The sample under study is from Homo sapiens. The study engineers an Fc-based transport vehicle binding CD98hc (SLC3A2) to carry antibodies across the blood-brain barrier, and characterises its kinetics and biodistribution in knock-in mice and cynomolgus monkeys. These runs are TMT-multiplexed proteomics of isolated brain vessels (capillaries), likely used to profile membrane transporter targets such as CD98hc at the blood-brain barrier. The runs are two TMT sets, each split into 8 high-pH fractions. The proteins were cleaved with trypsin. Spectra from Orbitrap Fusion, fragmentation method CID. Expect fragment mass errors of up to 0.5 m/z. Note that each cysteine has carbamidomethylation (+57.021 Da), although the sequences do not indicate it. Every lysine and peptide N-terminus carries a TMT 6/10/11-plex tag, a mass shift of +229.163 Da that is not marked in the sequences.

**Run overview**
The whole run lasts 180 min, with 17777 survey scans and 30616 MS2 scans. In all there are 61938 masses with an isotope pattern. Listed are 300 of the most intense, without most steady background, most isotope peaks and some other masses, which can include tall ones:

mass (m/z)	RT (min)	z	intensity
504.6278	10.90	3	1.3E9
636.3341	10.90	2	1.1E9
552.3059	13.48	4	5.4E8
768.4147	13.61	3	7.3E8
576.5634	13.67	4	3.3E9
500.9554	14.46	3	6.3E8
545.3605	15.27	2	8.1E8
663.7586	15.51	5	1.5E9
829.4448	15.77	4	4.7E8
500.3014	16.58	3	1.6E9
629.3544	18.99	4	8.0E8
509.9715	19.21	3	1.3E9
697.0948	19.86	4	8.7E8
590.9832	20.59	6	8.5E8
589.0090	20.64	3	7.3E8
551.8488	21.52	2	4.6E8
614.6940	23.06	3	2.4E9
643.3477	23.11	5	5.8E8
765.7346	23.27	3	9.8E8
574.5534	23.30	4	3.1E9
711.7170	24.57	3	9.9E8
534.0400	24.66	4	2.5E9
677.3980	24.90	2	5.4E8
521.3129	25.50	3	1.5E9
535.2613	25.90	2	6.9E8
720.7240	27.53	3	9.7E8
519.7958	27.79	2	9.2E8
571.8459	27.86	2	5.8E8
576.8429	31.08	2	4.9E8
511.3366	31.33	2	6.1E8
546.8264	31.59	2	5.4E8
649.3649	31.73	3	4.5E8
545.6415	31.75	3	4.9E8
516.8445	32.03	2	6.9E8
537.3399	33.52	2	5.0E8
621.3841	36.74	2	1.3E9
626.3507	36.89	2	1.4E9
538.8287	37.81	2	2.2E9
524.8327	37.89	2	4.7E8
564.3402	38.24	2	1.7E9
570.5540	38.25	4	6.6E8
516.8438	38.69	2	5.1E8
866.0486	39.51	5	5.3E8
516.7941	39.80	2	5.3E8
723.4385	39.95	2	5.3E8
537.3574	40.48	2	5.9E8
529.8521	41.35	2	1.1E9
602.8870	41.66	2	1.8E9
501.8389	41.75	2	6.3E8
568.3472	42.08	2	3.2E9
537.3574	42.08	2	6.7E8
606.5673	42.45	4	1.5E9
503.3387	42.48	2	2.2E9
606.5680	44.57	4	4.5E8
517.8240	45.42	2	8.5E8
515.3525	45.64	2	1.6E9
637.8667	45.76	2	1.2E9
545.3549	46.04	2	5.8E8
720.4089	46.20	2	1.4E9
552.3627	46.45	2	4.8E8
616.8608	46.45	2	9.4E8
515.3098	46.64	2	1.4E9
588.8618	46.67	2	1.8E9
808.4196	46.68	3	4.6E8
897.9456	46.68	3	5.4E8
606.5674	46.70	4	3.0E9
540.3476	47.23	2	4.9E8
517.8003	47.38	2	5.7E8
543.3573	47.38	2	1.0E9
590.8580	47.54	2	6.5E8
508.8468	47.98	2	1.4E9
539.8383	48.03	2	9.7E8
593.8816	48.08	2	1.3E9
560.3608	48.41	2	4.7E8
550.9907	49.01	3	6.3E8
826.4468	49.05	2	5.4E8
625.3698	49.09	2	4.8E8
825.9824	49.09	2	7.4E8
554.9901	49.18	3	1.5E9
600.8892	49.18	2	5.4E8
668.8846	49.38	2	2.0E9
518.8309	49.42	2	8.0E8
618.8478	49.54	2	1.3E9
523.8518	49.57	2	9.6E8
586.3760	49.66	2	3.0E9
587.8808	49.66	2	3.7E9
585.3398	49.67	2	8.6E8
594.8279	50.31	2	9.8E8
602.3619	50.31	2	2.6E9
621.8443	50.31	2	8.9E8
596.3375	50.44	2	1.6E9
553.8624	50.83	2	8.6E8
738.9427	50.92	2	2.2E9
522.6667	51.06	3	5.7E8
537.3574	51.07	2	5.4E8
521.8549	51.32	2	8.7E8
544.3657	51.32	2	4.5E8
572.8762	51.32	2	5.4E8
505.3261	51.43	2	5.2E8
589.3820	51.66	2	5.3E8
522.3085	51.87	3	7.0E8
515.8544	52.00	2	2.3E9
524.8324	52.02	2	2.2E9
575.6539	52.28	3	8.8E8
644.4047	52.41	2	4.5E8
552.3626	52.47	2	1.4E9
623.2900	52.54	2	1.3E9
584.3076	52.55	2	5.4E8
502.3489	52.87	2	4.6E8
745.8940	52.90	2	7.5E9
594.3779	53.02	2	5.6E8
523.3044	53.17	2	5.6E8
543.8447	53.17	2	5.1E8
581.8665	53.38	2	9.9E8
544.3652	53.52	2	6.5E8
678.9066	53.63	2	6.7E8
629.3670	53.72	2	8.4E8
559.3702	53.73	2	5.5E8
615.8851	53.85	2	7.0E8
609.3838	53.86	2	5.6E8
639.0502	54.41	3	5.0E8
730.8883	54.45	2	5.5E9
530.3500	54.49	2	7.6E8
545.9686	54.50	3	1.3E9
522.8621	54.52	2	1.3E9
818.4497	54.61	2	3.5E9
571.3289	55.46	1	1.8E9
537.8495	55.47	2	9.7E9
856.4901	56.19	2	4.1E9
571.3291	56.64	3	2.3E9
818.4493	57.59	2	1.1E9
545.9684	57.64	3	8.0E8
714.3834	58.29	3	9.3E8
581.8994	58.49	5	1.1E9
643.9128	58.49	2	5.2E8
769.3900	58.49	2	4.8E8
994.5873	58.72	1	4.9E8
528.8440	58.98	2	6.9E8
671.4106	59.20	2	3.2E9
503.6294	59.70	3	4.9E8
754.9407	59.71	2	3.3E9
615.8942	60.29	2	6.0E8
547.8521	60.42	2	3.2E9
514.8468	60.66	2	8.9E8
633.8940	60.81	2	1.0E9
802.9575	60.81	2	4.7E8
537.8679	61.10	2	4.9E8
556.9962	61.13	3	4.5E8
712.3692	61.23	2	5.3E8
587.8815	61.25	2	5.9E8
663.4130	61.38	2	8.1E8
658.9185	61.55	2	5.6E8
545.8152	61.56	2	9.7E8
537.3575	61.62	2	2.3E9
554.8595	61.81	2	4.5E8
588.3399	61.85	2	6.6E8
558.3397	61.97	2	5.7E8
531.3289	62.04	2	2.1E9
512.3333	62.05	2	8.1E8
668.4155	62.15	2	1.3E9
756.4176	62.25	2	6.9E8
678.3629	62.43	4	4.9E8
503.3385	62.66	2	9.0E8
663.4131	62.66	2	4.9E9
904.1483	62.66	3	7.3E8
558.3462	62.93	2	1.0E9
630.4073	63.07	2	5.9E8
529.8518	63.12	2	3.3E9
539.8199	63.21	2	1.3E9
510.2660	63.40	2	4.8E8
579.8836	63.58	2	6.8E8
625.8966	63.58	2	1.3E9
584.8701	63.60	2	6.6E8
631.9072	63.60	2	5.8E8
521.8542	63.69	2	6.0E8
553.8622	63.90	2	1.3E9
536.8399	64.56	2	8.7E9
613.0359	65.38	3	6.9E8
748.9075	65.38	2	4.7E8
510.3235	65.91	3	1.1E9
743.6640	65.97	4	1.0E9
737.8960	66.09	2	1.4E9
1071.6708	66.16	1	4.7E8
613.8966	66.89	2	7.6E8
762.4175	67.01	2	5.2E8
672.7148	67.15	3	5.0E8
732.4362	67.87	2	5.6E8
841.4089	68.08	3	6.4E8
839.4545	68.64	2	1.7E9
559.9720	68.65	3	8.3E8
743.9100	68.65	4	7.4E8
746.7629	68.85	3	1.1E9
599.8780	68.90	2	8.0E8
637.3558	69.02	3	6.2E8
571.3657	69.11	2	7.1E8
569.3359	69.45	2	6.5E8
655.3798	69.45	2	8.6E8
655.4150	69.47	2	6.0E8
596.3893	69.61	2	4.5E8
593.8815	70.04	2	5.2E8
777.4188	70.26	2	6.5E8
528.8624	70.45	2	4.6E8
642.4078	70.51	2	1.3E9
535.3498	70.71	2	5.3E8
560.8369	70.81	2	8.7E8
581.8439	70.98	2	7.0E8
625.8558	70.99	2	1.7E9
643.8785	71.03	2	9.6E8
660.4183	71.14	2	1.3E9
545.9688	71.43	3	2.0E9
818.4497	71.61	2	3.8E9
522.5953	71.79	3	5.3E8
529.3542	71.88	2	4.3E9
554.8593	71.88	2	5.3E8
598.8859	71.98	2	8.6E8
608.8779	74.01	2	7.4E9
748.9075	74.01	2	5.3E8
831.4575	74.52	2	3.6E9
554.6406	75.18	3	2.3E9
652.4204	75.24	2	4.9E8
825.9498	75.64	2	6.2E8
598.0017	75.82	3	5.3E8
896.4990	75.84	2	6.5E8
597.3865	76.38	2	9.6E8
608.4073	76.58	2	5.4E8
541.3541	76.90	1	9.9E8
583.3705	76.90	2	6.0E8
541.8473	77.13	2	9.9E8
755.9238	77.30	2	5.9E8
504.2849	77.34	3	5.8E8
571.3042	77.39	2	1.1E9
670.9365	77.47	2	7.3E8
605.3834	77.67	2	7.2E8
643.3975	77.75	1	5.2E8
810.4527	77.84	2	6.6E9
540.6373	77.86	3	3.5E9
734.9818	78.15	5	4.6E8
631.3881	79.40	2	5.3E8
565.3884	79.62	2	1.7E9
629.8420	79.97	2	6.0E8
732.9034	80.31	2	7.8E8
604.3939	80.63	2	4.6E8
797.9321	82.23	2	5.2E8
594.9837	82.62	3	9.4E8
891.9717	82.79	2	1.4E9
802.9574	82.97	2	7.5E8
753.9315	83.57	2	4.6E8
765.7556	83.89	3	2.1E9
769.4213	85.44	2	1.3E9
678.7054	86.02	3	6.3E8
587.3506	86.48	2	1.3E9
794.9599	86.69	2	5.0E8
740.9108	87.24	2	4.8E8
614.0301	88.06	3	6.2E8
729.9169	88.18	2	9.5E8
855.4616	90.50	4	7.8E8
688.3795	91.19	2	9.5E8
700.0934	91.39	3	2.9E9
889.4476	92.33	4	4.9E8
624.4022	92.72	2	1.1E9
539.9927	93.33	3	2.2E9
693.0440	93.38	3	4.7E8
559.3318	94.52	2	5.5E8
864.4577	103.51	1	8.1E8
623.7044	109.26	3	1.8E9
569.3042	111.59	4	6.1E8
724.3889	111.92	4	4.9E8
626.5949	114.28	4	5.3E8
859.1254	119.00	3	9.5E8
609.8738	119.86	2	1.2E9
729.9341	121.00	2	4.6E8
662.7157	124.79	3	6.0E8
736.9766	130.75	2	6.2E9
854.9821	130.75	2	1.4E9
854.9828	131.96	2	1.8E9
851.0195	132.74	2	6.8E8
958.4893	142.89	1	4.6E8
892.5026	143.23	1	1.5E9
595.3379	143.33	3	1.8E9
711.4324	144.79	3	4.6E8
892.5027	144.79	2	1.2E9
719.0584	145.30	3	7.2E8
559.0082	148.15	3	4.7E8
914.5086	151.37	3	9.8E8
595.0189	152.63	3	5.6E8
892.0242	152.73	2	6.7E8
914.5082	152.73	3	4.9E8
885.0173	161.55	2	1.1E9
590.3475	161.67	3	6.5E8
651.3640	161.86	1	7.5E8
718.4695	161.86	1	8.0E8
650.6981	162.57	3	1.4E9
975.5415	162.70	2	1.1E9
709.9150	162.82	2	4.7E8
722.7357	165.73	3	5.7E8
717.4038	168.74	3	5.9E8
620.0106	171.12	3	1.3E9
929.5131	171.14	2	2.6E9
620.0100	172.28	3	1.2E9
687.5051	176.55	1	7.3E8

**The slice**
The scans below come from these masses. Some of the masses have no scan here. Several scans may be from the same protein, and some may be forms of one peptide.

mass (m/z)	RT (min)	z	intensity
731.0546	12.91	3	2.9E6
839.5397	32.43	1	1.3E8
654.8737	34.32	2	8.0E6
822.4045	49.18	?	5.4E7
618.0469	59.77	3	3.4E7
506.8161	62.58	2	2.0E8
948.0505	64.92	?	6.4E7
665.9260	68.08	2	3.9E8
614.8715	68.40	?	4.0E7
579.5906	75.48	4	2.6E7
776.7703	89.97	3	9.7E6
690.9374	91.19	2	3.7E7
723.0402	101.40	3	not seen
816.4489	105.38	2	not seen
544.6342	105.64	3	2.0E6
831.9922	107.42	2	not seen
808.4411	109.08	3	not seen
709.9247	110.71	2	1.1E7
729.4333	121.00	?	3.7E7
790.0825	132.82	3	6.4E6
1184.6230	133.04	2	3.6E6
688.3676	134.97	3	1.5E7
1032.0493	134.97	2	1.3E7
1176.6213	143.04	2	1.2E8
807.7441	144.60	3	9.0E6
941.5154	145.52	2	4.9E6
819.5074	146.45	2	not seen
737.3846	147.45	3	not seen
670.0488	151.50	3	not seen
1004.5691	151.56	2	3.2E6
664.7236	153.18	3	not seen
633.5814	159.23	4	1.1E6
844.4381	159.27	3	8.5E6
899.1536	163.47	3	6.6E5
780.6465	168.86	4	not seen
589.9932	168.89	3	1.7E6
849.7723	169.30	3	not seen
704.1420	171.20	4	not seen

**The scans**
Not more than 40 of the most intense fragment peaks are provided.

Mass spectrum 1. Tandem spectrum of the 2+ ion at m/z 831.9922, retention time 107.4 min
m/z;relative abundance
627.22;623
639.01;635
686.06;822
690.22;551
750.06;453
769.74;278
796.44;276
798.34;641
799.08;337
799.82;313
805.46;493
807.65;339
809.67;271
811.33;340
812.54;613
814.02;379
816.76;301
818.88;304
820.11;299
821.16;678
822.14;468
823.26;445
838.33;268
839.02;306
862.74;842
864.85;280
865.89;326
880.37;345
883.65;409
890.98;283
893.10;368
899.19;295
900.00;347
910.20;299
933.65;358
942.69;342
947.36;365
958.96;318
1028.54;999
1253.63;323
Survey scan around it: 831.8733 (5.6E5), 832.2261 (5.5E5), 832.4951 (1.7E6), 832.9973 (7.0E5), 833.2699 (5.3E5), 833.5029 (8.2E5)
Rank 1: no peptide assigned

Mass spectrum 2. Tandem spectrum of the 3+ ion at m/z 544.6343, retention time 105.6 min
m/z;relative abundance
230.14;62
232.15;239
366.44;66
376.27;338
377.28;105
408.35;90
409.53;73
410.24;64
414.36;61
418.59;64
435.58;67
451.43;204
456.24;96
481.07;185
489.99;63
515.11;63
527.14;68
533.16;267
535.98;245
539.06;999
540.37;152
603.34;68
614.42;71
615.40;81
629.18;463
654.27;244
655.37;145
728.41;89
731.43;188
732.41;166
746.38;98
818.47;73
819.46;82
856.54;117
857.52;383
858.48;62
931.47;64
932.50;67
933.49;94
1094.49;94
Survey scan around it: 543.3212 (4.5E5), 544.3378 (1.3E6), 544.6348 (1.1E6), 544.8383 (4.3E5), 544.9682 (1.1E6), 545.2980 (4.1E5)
Rank 1: LIFQSCDYK [very strong]
From: Isoform 2 of Ankyrin repeat and sterile alpha motif domain-containing protein 1B (ANKS1B, Q7Z6G8-2) (or a close relative)
Matched peaks: 366.44 b(4)++, 376.27 y(1), 377.28 y(1) isotope, 451.43 y(5)++, 456.24 b(2), 515.11 y(6)++, 603.34 b(3), 629.18 b(8)++, 654.27 y(3), 731.43 b(4), 818.47 b(5)

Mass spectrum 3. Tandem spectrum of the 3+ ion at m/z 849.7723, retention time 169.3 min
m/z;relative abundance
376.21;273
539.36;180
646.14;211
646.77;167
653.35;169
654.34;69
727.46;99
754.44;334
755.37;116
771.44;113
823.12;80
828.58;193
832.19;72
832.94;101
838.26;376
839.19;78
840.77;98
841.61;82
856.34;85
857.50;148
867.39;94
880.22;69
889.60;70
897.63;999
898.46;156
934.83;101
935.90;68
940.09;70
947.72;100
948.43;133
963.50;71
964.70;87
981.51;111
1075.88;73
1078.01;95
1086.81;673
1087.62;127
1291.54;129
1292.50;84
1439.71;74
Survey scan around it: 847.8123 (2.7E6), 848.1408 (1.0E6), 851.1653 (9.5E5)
Rank 1: LTVEVDCNMFQNLTNYK [very strong]
From: Protein 4.2 (EPB42, P16452)
Matched peaks: 376.21 y(1), 539.36 y(2), 646.14 b(9)++, 653.35 y(3), 754.44 y(4), 755.37 y(4) isotope, 771.44 b(5), 840.77 b(12)++, 867.39 y(5), 897.63 b(13)++, 948.43 b(14)++, 963.50 y(6)-H2O, 981.51 y(6), 1078.01 b(16)-H2O++ or b(16)-NH3++, 1086.81 b(16)++, 1291.54 b(9), 1292.50 b(9) isotope

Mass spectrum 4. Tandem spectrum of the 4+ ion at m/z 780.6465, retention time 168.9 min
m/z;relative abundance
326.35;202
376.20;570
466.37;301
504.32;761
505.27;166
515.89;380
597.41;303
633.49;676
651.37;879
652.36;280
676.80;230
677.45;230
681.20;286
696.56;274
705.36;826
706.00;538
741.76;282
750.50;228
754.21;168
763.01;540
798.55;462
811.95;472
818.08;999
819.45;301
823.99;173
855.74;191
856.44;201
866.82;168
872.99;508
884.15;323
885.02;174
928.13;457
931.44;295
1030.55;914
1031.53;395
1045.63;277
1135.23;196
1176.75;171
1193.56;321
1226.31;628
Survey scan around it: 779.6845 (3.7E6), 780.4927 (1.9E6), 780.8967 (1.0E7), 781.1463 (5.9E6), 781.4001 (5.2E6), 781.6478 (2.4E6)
Rank 1: ANQQFLVYCEIDGSGNGWTVFQK [very strong]
From: Fibrinogen gamma chain (FGG, P02679)
Matched peaks: 326.35 y(3)++, 376.20 y(1), 504.32 y(2), 505.27 y(2) isotope, 633.49 y(9)++, 651.37 y(3), 652.36 y(3) isotope, 676.80 y(10)++, 705.36 y(11)++, 741.76 b(10)++, 750.50 y(4), 763.01 y(12)++, 798.55 b(11)++, 819.45 y(13)++, 855.74 b(12)++, 884.15 y(14)++, 928.13 b(14)++, 931.44 b(6), 1030.55 b(7), 1031.53 b(7) isotope, 1045.63 y(16)++, 1135.23 b(18)++, 1193.56 b(8), 1226.31 b(20)-H2O++

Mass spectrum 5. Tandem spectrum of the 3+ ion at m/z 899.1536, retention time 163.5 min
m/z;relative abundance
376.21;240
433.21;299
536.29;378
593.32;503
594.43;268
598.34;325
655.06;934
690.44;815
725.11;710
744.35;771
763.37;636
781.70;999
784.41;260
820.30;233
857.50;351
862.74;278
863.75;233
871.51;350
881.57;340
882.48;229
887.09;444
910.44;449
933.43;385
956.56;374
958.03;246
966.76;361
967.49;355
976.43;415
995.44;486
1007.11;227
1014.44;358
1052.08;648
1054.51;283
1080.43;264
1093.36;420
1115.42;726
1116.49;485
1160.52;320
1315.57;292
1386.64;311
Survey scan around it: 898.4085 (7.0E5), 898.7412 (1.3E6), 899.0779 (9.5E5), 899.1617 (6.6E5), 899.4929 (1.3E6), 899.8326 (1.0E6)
Rank 1: SVAQEPGPPCGLGLGLGLGLCGK [strong]
From: Nitric oxide synthase 3 (NOS3, P29474)
Matched peaks: 376.21 y(1), 433.21 y(2), 593.32 y(3), 598.34 b(4)-NH3, 744.35 b(5), 763.37 y(5), 910.44 b(17)++, 933.43 y(7), 958.03 b(18)-H2O++, 967.49 b(18)++ or a(8), 976.43 y(18)++, 995.44 b(8) or b(19)++, 1052.08 b(20)++, 1160.52 b(22)++, 1386.64 y(12)

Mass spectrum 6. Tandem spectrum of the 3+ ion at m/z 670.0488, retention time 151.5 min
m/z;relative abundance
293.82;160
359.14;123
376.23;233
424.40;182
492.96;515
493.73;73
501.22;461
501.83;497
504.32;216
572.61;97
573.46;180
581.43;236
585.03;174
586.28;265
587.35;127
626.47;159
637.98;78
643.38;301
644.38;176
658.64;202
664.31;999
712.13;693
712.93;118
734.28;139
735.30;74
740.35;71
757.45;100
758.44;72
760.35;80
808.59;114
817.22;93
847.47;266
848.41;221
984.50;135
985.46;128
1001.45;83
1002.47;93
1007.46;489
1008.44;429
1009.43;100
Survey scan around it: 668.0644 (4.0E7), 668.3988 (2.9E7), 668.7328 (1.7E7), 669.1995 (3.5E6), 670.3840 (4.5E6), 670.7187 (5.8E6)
Rank 1: EVIYICPFNGPIK [very strong]
From: Myotubularin (MTM1, Q13496)
Matched peaks: 293.82 y(3)++, 359.14 b(1), 376.23 y(1), 424.40 b(5)++, 501.22 y(7)++, 504.32 b(6)++, 581.43 y(8)++, 586.28 y(3), 587.35 y(3) isotope, 626.47 b(8)++, 637.98 y(9)++, 643.38 y(4), 664.31 p-H2O+++, 712.13 b(10)++, 734.28 b(4), 735.30 b(4) isotope, 740.35 y(5)-NH3, 757.45 y(5), 760.35 b(11)++, 847.47 b(5), 984.50 y(7)-NH3, 1001.45 y(7), 1007.46 b(6)

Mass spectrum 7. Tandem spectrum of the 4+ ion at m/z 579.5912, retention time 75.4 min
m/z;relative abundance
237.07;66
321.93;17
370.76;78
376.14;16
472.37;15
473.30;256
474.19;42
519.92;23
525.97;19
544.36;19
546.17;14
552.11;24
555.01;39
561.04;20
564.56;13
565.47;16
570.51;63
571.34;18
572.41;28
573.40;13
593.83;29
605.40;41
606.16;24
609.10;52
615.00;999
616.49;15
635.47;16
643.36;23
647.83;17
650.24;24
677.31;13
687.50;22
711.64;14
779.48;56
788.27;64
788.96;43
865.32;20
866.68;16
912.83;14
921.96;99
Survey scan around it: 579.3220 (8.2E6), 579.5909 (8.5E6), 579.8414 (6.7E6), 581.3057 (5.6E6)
Rank 1: KRPSLPSS[Phospho]PSPGLPK [weak]; alternatively KRPSLPSSPS[Phospho]PGLPK [very weak]; alternatively KRPS[Phospho]LPSSPSPGLPK [very weak]
The fragments leave the site open.
From: Transforming growth factor beta-1-induced transcript 1 protein (TGFB1I1, O43294)
Matched peaks (first sequence): 370.76 y(5)++, 473.30 y(2), 474.19 y(2) isotope, 615.00 b(14)-H3PO4+++ or b(13)+++, 643.36 y(4), 687.50 b(8)-H2O++, 779.48 b(10)-H2O++, 921.96 b(13)++ or b(14)-H3PO4++

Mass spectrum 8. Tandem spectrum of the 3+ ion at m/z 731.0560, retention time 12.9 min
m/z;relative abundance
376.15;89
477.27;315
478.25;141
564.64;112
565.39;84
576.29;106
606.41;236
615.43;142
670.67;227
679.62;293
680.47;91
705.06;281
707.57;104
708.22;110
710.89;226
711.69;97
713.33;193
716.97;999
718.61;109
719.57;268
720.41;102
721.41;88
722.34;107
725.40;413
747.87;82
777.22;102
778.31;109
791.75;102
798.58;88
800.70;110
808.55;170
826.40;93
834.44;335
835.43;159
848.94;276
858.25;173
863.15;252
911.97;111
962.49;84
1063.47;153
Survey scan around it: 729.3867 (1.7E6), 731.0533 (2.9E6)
Rank 1: GRASSHSSQ[Deamidated]TQGGGSVTK [weak]; alternatively GR[Deamidated]ASSHSSQTQGGGSVTK [weak]
The fragments leave the site open.
From: Prelamin-A/C (LMNA, P02545), if the peptide is right
Matched peaks (first sequence): 376.15 y(1), 477.27 y(2), 564.64 b(9)++, 576.29 y(3), 615.43 b(10)++, 679.62 b(11)++, 708.22 b(12)++, 725.40 p-H2O+++, 808.55 b(15)++, 834.44 y(7), 835.43 y(7) isotope, 848.94 b(16)-H2O++, 858.25 b(16)++, 962.49 y(8), 1063.47 y(9)

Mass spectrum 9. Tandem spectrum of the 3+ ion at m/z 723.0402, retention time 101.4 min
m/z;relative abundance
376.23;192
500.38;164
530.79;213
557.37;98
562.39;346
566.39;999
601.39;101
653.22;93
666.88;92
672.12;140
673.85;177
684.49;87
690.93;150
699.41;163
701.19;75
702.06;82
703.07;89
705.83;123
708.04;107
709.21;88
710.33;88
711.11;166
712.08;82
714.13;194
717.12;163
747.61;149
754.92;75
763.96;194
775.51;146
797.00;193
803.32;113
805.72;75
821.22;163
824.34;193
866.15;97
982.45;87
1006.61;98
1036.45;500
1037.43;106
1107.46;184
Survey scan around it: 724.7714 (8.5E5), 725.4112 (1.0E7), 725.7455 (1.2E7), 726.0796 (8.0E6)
Rank 1: MGFSTAPDAPYTHWK [very strong]
From: Protein arginine N-methyltransferase 8 (PRMT8, Q9NR22)
Matched peaks: 376.23 y(1), 530.79 y(6)++, 557.37 y(7)-H2O++, 562.39 y(2), 566.39 y(7)++, 684.49 b(11)++, 699.41 y(3), 708.04 y(10)++, 717.12 p-H2O+++, 803.32 b(13)++, 824.34 b(6), 1036.45 b(8), 1037.43 b(8) isotope, 1107.46 b(9)

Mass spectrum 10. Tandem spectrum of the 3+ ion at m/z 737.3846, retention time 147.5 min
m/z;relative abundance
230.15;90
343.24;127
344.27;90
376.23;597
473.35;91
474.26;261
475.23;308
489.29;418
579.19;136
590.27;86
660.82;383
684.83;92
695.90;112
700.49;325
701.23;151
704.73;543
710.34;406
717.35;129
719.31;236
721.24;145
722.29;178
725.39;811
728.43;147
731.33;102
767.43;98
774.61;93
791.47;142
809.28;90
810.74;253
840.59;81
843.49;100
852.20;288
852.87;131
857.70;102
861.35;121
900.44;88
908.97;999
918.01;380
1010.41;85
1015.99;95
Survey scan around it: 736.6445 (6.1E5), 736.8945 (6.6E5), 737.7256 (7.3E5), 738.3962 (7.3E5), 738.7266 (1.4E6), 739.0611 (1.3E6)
Rank 1: YTDCLQFYVNSTLK [strong]
From: Isoform RTN1-C of Reticulon-1 (RTN1, Q16799-3) (or a close relative)
Matched peaks: 376.23 y(1), 489.29 y(2), 579.19 b(7)++, 590.27 y(3), 660.82 b(8)++, 710.34 b(9)++, 721.24 y(10)++, 767.43 b(10)++, 791.47 y(5), 810.74 b(11)++, 861.35 b(12)++, 900.44 y(13)-H2O++, 918.01 b(13)++, 1010.41 b(6)

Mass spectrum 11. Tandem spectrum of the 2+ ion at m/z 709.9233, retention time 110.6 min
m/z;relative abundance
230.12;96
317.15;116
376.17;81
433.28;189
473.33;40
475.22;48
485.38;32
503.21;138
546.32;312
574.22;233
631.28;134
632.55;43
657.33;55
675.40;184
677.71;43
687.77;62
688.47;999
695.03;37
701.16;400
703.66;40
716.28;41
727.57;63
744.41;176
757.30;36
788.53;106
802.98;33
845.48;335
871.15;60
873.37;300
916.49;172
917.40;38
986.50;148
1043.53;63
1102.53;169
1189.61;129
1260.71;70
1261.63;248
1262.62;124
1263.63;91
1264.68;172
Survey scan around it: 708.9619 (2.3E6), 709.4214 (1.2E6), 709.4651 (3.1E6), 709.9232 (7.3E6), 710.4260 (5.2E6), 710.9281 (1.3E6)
Rank 1: SWAGLELGK [very strong]
From: Semaphorin-3G (SEMA3G, Q9NS98)
Matched peaks: 317.15 b(1), 376.17 y(1), 433.28 y(2), 475.22 a(2), 503.21 b(2), 546.32 y(3), 574.22 b(3), 631.28 b(4), 657.33 y(4)-H2O, 675.40 y(4), 701.16 p-H2O++, 716.28 a(5), 744.41 b(5), 788.53 y(5), 845.48 y(6), 873.37 b(6), 916.49 y(7), 917.40 y(7) isotope, 986.50 b(7), 1043.53 b(8), 1102.53 y(8)

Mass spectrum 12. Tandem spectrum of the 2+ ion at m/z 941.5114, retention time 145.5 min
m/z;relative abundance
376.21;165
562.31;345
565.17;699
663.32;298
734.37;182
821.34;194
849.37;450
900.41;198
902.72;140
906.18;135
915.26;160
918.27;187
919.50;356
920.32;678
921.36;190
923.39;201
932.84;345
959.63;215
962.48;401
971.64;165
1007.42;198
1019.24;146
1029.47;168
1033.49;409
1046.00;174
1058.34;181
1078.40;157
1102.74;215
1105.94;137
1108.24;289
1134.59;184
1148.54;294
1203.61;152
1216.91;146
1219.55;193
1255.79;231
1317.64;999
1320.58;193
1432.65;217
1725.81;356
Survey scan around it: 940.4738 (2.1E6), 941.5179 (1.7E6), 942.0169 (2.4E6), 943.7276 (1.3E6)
Rank 1: GYDNGIIWATWK [very strong]
From: Fibrinogen gamma chain (FGG, P02679)
Matched peaks: 376.21 y(1), 562.31 y(2), 565.17 b(3), 663.32 y(3), 734.37 y(4), 821.34 a(6), 849.37 b(6), 920.32 y(5), 921.36 y(5) isotope, 932.84 p-H2O++, 962.48 b(7), 1033.49 y(6), 1148.54 b(8), 1203.61 y(8), 1219.55 b(9), 1317.64 y(9), 1320.58 b(10), 1432.65 y(10)

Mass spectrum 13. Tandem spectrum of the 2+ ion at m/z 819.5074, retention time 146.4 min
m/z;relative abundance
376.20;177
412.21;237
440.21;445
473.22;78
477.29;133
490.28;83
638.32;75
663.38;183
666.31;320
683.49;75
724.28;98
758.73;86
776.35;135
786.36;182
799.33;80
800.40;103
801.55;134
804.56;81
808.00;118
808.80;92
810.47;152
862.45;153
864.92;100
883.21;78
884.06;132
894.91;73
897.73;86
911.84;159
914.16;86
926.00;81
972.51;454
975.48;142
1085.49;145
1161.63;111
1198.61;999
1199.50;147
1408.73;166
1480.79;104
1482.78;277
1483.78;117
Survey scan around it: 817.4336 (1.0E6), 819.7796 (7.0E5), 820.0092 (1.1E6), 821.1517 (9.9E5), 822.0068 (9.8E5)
Rank 1: PLPEPVLWTK [very strong]
From: Cell adhesion molecule 2 (CADM2, Q8N3J6)
Matched peaks: 376.20 y(1), 412.21 a(2), 440.21 b(2), 477.29 y(2), 638.32 a(4), 663.38 y(3), 666.31 b(4), 776.35 y(4), 810.47 p-H2O++, 862.45 b(6), 972.51 y(6), 975.48 b(7), 1161.63 b(8), 1198.61 y(8), 1199.50 y(8) isotope

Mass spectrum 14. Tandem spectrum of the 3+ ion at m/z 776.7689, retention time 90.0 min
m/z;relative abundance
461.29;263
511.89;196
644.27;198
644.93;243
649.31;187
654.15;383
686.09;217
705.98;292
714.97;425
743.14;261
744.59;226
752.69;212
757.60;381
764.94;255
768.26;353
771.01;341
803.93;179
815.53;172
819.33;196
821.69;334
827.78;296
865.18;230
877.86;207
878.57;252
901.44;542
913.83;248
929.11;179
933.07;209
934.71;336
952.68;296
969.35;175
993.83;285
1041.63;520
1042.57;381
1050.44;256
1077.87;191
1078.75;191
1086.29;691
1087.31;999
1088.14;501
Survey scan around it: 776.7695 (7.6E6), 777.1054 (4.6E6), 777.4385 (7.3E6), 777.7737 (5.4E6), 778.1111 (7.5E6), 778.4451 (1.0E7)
Rank 1: LQGRPSPGPPAPEQLLSQAR [very strong]
From: Nitric oxide synthase 3 (NOS3, P29474)
Matched peaks: 461.29 y(4), 511.89 b(8)++, 644.27 b(11)++, 654.15 y(12)++, 757.60 b(13)++, 771.01 p-H2O+++, 815.53 y(7), 821.69 b(14)++, 877.86 b(15)++, 901.44 y(17)++, 934.71 b(16)++, 993.83 y(19)++, 1041.63 y(9), 1042.57 y(9) isotope, 1077.87 b(19)++

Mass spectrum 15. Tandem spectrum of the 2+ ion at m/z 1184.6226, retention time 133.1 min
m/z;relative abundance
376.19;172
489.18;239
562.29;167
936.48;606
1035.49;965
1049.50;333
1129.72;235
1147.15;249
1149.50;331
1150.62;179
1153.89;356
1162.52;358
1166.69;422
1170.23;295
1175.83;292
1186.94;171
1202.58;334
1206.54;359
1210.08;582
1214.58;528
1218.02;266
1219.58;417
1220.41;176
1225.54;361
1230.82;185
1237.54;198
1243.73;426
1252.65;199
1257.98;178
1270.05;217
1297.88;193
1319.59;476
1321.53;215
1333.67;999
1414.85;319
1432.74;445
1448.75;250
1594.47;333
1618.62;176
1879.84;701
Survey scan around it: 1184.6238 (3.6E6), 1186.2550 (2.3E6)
Rank 1: ASTPNGYDNGIIW[Oxidation]ATWK [very weak]; alternatively ASTPNGYDNGIIWATW[Oxidation]K [very weak]
The fragments leave the site open.
From: Fibrinogen gamma chain (FGG, P02679), if the peptide is right
Matched peaks (first sequence): 376.19 y(1), 489.18 b(3), 562.29 y(2), 936.48 y(5), 1035.49 b(8), 1049.50 y(6), 1149.50 b(9), 1150.62 b(9) isotope, 1162.52 y(7), 1175.83 p-H2O++, 1206.54 b(10), 1219.58 y(8), 1220.41 y(8) isotope, 1319.59 b(11), 1333.67 y(9), 1432.74 b(12), 1448.75 y(10), 1879.84 y(14)

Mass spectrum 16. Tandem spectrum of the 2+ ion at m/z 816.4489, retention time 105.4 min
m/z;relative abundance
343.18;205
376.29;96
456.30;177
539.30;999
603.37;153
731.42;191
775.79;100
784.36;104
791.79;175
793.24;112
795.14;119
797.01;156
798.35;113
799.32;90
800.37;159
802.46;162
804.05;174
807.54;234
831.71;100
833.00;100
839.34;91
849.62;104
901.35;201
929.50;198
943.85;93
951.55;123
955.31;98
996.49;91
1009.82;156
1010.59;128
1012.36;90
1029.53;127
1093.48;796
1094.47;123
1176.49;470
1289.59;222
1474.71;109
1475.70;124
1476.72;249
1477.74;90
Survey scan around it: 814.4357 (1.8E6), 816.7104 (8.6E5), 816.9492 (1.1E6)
Same neutral mass as scan 2, in a different charge state and at about the same time. The peaks in common include scan 2's b(2), b(3), b(4) and y(1).
Rank 1: LIFQSCDYK [very strong]
From: Isoform 2 of Ankyrin repeat and sterile alpha motif domain-containing protein 1B (ANKS1B, Q7Z6G8-2) (or a close relative)
Matched peaks: 343.18 b(1), 376.29 y(1), 456.30 b(2), 539.30 y(2), 603.37 b(3), 731.42 b(4), 800.37 b(5)-H2O, 807.54 p-H2O++, 901.35 y(5), 1012.36 y(6)-NH3, 1029.53 y(6), 1093.48 b(7), 1094.47 b(7) isotope, 1176.49 y(7), 1289.59 y(8)

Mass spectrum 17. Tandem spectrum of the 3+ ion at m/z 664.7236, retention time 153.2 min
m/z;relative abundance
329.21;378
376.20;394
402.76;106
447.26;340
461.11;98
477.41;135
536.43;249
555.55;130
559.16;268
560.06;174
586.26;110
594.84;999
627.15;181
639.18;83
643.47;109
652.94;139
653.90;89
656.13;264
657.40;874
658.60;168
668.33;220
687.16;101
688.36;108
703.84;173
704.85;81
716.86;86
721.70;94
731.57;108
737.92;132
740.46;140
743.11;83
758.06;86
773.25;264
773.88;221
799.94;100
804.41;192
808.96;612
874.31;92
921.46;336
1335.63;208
Rank 1: EVSQFTPVAFPIAK [strong]
From: Sushi, nidogen and EGF-like domain-containing protein 1 (SNED1, Q8TER0)
Matched peaks: 329.21 y(4)++, 376.20 y(1), 402.76 y(5)++, 447.26 y(2), 536.43 y(8)++, 559.16 b(8)++, 594.84 b(9)++, 657.40 y(4), 658.60 y(4) isotope, 668.33 b(10)++, 716.86 b(11)++, 773.25 b(12)++, 799.94 b(13)-H2O++, 804.41 y(5), 808.96 b(13)++, 921.46 b(6), 1335.63 b(10)

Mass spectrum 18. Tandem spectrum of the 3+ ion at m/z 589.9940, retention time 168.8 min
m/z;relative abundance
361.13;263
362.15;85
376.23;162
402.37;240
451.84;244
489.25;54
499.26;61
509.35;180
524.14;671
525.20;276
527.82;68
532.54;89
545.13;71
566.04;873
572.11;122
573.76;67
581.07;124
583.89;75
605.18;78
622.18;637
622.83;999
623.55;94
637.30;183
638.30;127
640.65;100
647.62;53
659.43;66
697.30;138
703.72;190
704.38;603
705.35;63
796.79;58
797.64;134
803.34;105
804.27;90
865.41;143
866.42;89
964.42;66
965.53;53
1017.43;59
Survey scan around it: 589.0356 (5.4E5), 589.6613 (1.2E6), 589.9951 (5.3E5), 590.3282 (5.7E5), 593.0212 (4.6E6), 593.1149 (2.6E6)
Rank 1: GSSGSVVVDLLYWR picked at isotope +1 [strong]; alternatively MVEDELALFDK [very weak]
The evidence is split between these peptides.
From: a variant or close relative of Reticulon-4 (RTN4, Q9NQC3)
Matched peaks (first sequence): 361.13 y(2), 362.15 y(2) isotope, 402.37 b(7)++, 451.84 b(8)++, 509.35 b(9)++, 524.14 y(3), 525.20 y(3) isotope, 532.54 y(8)++, 566.04 b(10)++, 605.18 b(5), 622.83 b(11)++, 637.30 y(4), 697.30 y(12)++, 703.72 b(12)++, 704.38 b(6), 705.35 b(6) isotope, 796.79 b(13)++, 803.34 b(7), 865.41 y(6), 866.42 y(6) isotope, 964.42 y(7), 1017.43 b(9)

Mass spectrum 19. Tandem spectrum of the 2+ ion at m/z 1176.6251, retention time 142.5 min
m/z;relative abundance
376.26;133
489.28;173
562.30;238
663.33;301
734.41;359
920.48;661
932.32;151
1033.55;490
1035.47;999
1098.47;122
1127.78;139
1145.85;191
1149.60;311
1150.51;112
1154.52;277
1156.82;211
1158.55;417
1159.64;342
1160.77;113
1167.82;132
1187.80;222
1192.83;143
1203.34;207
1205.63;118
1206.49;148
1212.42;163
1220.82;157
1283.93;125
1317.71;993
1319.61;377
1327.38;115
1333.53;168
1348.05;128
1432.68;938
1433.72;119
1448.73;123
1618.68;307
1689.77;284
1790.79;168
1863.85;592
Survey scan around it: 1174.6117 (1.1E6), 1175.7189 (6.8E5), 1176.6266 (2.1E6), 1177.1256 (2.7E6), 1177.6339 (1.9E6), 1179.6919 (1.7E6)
Against scan 12, this peptide measures about 470.23 Da heavier. Recurring here: scan 12's y(1), y(2), y(3), y(4), y(5), y(6) and y(9). Shifted by that mass: scan 12's b(3) to 1035.47 (b(8) here), b(6) to 1319.61 (b(11) here), b(8) to 1618.68 (b(13) here), b(9) to 1689.77 (b(14) here), b(10) to 1790.79 (b(15) here).
Rank 1: ASTPNGYDNGIIWATWK [very strong]
From: Fibrinogen gamma chain (FGG, P02679)
Matched peaks: 376.26 y(1), 489.28 b(3), 562.30 y(2), 663.33 y(3), 734.41 y(4), 920.48 y(5), 932.32 y(14)++, 1033.55 y(6), 1035.47 b(8), 1149.60 b(9), 1150.51 b(9) isotope, 1167.82 p-H2O++, 1206.49 b(10), 1317.71 y(9), 1319.61 b(11), 1432.68 y(10) or b(12), 1618.68 b(13), 1689.77 b(14), 1790.79 b(15), 1863.85 y(14)

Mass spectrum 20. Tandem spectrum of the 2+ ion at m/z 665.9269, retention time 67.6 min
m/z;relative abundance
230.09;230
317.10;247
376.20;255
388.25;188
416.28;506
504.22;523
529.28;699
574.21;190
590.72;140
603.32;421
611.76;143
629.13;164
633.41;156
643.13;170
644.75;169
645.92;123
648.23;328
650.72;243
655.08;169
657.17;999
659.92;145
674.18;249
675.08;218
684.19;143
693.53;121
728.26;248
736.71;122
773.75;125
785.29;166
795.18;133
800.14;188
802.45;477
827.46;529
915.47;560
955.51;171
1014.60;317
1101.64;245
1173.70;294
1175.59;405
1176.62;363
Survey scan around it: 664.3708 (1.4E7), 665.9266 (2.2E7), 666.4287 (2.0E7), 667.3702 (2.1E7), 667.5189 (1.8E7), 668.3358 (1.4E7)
Rank 1: SVLQAVQK [moderate]; alternatively SVIQAVQK [very weak]
The sequence fits with Ile and with Leu.
From: Isoform RTN1-C of Reticulon-1 (RTN1, Q16799-3) (or a close relative)
Matched peaks (first sequence): 317.10 b(1), 376.20 y(1), 388.25 a(2), 416.28 b(2), 504.22 y(2), 529.28 b(3), 603.32 y(3), 657.17 p-H2O++, 728.26 b(5), 802.45 y(5), 827.46 b(6), 915.47 y(6), 955.51 b(7), 1014.60 y(7)

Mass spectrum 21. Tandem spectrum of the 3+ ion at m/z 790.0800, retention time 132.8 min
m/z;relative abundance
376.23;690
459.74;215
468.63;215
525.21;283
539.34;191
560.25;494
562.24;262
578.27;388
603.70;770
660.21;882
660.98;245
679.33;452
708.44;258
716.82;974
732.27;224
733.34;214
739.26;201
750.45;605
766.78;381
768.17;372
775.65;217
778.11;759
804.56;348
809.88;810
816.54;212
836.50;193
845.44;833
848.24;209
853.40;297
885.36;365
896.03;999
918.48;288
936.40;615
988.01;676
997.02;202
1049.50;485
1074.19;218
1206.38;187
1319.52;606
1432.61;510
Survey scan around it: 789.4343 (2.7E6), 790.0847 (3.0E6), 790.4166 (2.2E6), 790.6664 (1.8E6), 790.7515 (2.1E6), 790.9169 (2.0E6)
Rank 1: ASTPNGYDNGIIWATW[Oxidation]K [weak]
From: Fibrinogen gamma chain (FGG, P02679), if the peptide is right
Matched peaks: 376.23 y(1), 468.63 y(5)++, 525.21 y(6)++, 560.25 y(2)-H2O, 578.27 y(2), 603.70 b(10)++, 660.21 b(11)++, 679.33 y(3), 716.82 b(12)++, 732.27 y(4)-H2O, 739.26 b(6)-H2O, 750.45 y(4), 809.88 b(13)++, 836.50 b(14)-H2O++, 845.44 b(14)++, 896.03 b(15)++, 918.48 y(5)-H2O, 936.40 y(5), 988.01 b(16)-H2O++, 997.02 b(16)++, 1049.50 y(6), 1206.38 b(10), 1319.52 b(11), 1432.61 b(12)

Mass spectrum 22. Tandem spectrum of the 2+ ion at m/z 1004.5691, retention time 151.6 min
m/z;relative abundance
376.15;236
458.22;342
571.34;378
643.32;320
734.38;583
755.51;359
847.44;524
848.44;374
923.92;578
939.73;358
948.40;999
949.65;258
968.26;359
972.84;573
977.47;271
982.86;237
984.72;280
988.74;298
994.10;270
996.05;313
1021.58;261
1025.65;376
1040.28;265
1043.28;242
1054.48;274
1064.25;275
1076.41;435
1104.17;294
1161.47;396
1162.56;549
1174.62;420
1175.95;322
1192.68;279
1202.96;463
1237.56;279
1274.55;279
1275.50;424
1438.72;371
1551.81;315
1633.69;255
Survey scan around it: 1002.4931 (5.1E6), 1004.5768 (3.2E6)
The same neutral mass as scan 6, at another charge and at about the same time. Shared peaks include scan 6's b(4), b(5), y(1) and y(4).
Rank 1: EVIYICPFNGPIK [very strong]
From: Myotubularin (MTM1, Q13496)
Matched peaks: 376.15 y(1), 458.22 b(2), 571.34 b(3), 643.32 y(4), 734.38 b(4), 847.44 b(5), 996.05 p-H2O++, 1161.47 y(8), 1274.55 y(9)

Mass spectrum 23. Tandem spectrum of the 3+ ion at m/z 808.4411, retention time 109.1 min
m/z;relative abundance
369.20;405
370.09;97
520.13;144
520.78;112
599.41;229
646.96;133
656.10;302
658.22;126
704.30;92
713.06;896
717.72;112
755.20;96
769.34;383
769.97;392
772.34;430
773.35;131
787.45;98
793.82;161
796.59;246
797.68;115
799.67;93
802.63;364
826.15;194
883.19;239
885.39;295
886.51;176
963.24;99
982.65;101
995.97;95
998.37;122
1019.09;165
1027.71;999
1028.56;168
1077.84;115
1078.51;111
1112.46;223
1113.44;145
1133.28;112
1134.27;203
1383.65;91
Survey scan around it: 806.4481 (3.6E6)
Rank 1: IRPLNSEGTLNLLNCEPPR picked at isotope +1 [strong]
From: Serine/threonine-protein kinase MRCK beta (CDC42BPB, Q9Y5S2)
Matched peaks: 369.20 y(3), 370.09 y(3) isotope, 520.78 b(7)++, 599.41 b(9)++, 646.96 b(10)-H2O++, 656.10 b(10)++, 658.22 y(5), 704.30 b(11)-NH3++ or b(11)-H2O++, 713.06 b(11)++, 755.20 y(6)-NH3, 769.34 b(12)++, 772.34 y(6), 773.35 y(6) isotope, 826.15 b(13)++, 883.19 b(14)++, 885.39 y(7), 886.51 y(7) isotope, 963.24 b(15)++, 998.37 y(8), 1027.71 b(16)++, 1078.51 b(8)-H2O, 1112.46 y(9), 1113.44 y(9) isotope, 1383.65 y(12)

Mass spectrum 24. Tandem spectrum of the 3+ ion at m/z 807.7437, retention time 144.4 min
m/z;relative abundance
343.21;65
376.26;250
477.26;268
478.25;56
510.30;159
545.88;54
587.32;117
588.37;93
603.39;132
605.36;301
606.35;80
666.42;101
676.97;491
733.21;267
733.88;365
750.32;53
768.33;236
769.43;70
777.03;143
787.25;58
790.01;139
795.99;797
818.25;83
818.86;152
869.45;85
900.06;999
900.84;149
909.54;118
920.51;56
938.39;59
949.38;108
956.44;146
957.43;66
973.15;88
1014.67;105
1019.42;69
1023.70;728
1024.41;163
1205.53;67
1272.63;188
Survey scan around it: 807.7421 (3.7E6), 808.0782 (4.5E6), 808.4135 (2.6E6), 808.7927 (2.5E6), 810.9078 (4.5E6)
Rank 1: CPTTCGIADFLSTYQTK [very strong]
From: Fibrinogen gamma chain (FGG, P02679)
Matched peaks: 376.26 y(1), 477.26 y(2), 478.25 y(2) isotope, 510.30 b(7)++, 545.88 b(8)++, 587.32 y(3)-H2O, 603.39 b(9)++, 605.36 y(3), 606.35 y(3) isotope, 666.42 y(9)++, 676.97 b(10)++, 733.21 b(11)++, 768.33 y(4), 769.43 y(4) isotope, 777.03 b(12)++, 787.25 y(12)++, 818.86 b(13)-H2O++ or b(13)-NH3++, 869.45 y(5), 900.06 b(14)-H2O++, 938.39 y(6)-H2O, 956.44 y(6), 957.43 y(6) isotope, 973.15 b(15)++, 1014.67 b(16)-H2O++, 1019.42 b(7), 1023.70 b(16)++, 1205.53 b(9)

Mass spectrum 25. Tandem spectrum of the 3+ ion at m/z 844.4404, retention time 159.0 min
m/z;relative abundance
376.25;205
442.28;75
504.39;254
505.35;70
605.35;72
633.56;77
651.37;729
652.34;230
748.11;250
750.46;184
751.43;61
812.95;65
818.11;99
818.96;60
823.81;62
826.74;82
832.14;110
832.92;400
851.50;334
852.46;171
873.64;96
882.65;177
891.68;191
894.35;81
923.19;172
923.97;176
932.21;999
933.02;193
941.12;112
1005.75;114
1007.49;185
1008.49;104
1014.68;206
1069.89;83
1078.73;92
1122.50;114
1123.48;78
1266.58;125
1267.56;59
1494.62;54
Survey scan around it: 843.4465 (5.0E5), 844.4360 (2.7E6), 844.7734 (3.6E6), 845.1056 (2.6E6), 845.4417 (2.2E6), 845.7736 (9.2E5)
Relative to scan 4, this peptide measures about 588.26 Da lighter. Recurring here: that scan's y(1), y(2), y(3) and y(4). Shifted by that mass: scan 4's b(7) to 442.28 (b(2) here), b(8) to 605.35 (b(3) here).
Rank 1: LVYCEIDGSGNGWTVFQK [very strong]
From: Fibrinogen gamma chain (FGG, P02679)
Matched peaks: 376.25 y(1), 442.28 b(2), 504.39 y(2), 505.35 y(2) isotope, 605.35 b(3), 651.37 y(3), 652.34 y(3) isotope, 748.11 b(12)++, 750.46 y(4), 751.43 y(4) isotope, 832.14 b(13)-H2O++, 851.50 y(5), 852.46 y(5) isotope, 882.65 b(14)-H2O++, 891.68 b(14)++, 894.35 b(5), 932.21 b(15)-H2O++, 941.12 b(15)++, 1005.75 b(16)-H2O++, 1007.49 b(6), 1008.49 b(6) isotope, 1014.68 b(16)++, 1078.73 b(17)++, 1122.50 b(7), 1123.48 b(7) isotope, 1266.58 b(9), 1267.56 b(9) isotope, 1494.62 b(12)

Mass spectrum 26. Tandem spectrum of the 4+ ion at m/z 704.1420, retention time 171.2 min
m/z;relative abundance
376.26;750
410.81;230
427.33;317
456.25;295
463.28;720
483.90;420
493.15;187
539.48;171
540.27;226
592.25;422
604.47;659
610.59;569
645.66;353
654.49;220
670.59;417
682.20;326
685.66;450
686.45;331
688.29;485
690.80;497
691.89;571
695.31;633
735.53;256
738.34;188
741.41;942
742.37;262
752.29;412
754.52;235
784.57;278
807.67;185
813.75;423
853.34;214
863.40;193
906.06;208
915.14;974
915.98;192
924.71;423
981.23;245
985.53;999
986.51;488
Rank 1: IIPSTPFPQEGQPLILTCESK [very strong]
From: Cell adhesion molecule 2 (CADM2, Q8N3J6)
Matched peaks: 376.26 y(1), 427.33 y(5)++, 456.25 b(2), 463.28 y(2), 483.90 y(6)++, 540.27 y(7)++, 592.25 y(3), 670.59 b(10)++, 738.34 y(11)++, 741.41 b(5), 742.37 b(5) isotope, 752.29 y(4), 853.34 y(5), 906.06 y(14)-H2O++, 915.14 y(14)++, 924.71 b(15)++, 981.23 b(16)++, 985.53 b(7), 986.51 b(7) isotope

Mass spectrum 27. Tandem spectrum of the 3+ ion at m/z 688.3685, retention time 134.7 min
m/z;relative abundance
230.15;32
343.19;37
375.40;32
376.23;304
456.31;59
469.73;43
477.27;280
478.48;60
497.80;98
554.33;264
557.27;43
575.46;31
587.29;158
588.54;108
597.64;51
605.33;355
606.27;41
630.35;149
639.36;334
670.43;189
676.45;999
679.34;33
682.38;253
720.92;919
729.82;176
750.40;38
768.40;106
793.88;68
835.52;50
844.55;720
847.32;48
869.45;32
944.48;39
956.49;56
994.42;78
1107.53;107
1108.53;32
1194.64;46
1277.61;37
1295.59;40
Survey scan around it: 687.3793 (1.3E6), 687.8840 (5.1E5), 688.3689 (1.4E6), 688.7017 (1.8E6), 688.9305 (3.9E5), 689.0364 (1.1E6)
Against scan 24, the neutral mass is about 358.13 Da lighter. Recurring here: that scan's y(1), y(2), y(3), y(4), y(5) and y(6). Moved by the same mass, divided by the ion's charge: scan 24's b(9) to 847.32 (b(6) here), b(10)++ to 497.80 (b(7)++ here), b(11)++ to 554.33 (b(8)++ here), b(15)++ to 793.88 (b(12)++ here), b(16)++ to 844.55 (b(13)++ here).
Rank 1: TCGIADFLSTYQTK [very strong]
From: Fibrinogen gamma chain (FGG, P02679)
Matched peaks: 376.23 y(1), 477.27 y(2), 497.80 b(7)++, 554.33 b(8)++, 587.29 y(3)-H2O, 605.33 y(3), 606.27 y(3) isotope, 639.36 b(10)-H2O++, 682.38 p-H2O+++, 720.92 b(11)-H2O++, 729.82 b(11)++, 750.40 y(4)-H2O, 768.40 y(4), 793.88 b(12)++, 835.52 b(13)-H2O++, 844.55 b(13)++, 847.32 b(6), 869.45 y(5), 956.49 y(6), 994.42 b(7), 1107.53 b(8), 1108.53 b(8) isotope, 1194.64 b(9), 1277.61 b(10)-H2O, 1295.59 b(10)

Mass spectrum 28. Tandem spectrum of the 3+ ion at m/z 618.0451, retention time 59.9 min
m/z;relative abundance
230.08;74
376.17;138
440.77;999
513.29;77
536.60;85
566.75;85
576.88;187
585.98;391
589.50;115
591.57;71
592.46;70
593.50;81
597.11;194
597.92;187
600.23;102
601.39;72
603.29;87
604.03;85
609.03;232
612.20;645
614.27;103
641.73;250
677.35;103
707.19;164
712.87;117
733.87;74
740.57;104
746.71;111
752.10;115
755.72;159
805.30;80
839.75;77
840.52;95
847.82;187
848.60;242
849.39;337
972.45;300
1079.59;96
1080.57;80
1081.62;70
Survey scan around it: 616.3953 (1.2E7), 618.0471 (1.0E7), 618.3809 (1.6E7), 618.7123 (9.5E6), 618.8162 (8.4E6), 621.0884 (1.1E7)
Rank 1: RLDGSVDFKK [strong]
From: Fibrinogen gamma chain (FGG, P02679)
Matched peaks: 376.17 y(1), 440.77 y(3)++, 591.57 y(6)++, 612.20 p-H2O+++, 614.27 b(3), 677.35 y(8)++, 733.87 y(9)++, 972.45 b(7)

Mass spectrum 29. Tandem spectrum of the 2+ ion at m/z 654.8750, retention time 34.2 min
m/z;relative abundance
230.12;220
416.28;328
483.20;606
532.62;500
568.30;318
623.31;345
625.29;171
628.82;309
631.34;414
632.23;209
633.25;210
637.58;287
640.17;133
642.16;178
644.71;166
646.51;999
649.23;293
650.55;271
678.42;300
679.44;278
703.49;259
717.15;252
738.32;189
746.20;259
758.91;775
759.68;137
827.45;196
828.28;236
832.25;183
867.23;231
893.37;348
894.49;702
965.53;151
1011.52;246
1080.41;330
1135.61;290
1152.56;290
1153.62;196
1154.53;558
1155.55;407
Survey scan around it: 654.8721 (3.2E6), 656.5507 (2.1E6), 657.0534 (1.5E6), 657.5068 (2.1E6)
Rank 1: WSQPVHVAR [strong]
From: Protein 4.2 (EPB42, P16452)
Matched peaks: 416.28 b(1), 532.62 b(7)++, 631.34 b(3), 632.23 b(3) isotope, 678.42 y(6), 827.45 b(5), 893.37 y(8)

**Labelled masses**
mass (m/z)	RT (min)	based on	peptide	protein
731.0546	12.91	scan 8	GRASSHSSQ[Deamidated]TQGGGSVTK (only a guess)	LMNA, if the peptide is right
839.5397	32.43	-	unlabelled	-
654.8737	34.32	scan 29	WSQPVHVAR	EPB42
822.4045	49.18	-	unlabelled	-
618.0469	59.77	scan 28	RLDGSVDFKK	FGG
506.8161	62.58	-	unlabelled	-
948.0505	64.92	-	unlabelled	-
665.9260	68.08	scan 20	SVLQAVQK (I or L uncertain)	RTN1 (or a close relative)
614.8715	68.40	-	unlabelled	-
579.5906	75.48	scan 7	KRPSLPSS[Phospho]PSPGLPK (site uncertain)	TGFB1I1
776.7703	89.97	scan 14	LQGRPSPGPPAPEQLLSQAR	NOS3
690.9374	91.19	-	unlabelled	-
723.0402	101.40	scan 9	MGFSTAPDAPYTHWK	PRMT8
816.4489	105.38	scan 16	LIFQSCDYK	ANKS1B (or a close relative)
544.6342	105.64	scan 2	LIFQSCDYK	ANKS1B (or a close relative)
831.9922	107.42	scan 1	unlabelled	-
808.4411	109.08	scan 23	IRPLNSEGTLNLLNCEPPR picked at isotope +1	CDC42BPB
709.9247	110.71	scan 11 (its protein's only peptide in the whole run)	SWAGLELGK	SEMA3G (rests on one peptide)
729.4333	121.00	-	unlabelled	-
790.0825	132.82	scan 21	ASTPNGYDNGIIWATW[Oxidation]K (only a guess)	FGG, if the peptide is right
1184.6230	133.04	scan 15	ASTPNGYDNGIIW[Oxidation]ATWK (only a guess)	FGG, if the peptide is right
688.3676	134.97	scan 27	TCGIADFLSTYQTK	FGG
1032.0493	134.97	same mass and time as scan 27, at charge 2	TCGIADFLSTYQTK	FGG
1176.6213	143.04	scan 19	ASTPNGYDNGIIWATWK	FGG
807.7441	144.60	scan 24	CPTTCGIADFLSTYQTK	FGG
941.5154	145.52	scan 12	GYDNGIIWATWK	FGG
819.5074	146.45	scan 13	PLPEPVLWTK	CADM2
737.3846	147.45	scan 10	YTDCLQFYVNSTLK	RTN1 (or a close relative)
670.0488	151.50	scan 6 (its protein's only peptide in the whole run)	EVIYICPFNGPIK	MTM1 (rests on one peptide)
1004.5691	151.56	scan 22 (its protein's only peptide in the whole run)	EVIYICPFNGPIK	MTM1 (rests on one peptide)
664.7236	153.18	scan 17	EVSQFTPVAFPIAK	SNED1
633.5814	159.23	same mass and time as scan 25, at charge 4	LVYCEIDGSGNGWTVFQK	FGG
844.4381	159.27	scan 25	LVYCEIDGSGNGWTVFQK	FGG
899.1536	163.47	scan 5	SVAQEPGPPCGLGLGLGLGLCGK	NOS3
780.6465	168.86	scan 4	ANQQFLVYCEIDGSGNGWTVFQK	FGG
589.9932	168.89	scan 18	GSSGSVVVDLLYWR picked at isotope +1	a variant or close relative of RTN4
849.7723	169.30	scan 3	LTVEVDCNMFQNLTNYK	EPB42
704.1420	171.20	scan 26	IIPSTPFPQEGQPLILTCESK	CADM2

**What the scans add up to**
- Scans 3 and 29: 2 peptides of Protein 4.2 (EPB42, P16452). These scans cover residues 205-213 and 664-680 of its 691 residues.
- Scans 4, 12, 19, 24, 25, 27 and 28: 7 peptides of Fibrinogen gamma chain (FGG, P02679). These scans cover residues 45-61, 200-232 and 383-399 of its 453 residues. Scans 15 and 21 may belong here too.
- Scans 5 and 14: 2 peptides of Nitric oxide synthase 3 (NOS3, P29474). These scans cover residues 6-28 and 109-128 of its 1203 residues.
- Scans 10 and 20: 2 peptides of Isoform RTN1-C of Reticulon-1 (RTN1, Q16799-3). These scans cover residues 75-82 and 107-120 of its 208 residues. Each could also come from a close relative.
- Scans 13 and 26: 2 peptides of Cell adhesion molecule 2 (CADM2, Q8N3J6). These scans cover residues 231-251 and 254-263 of its 435 residues.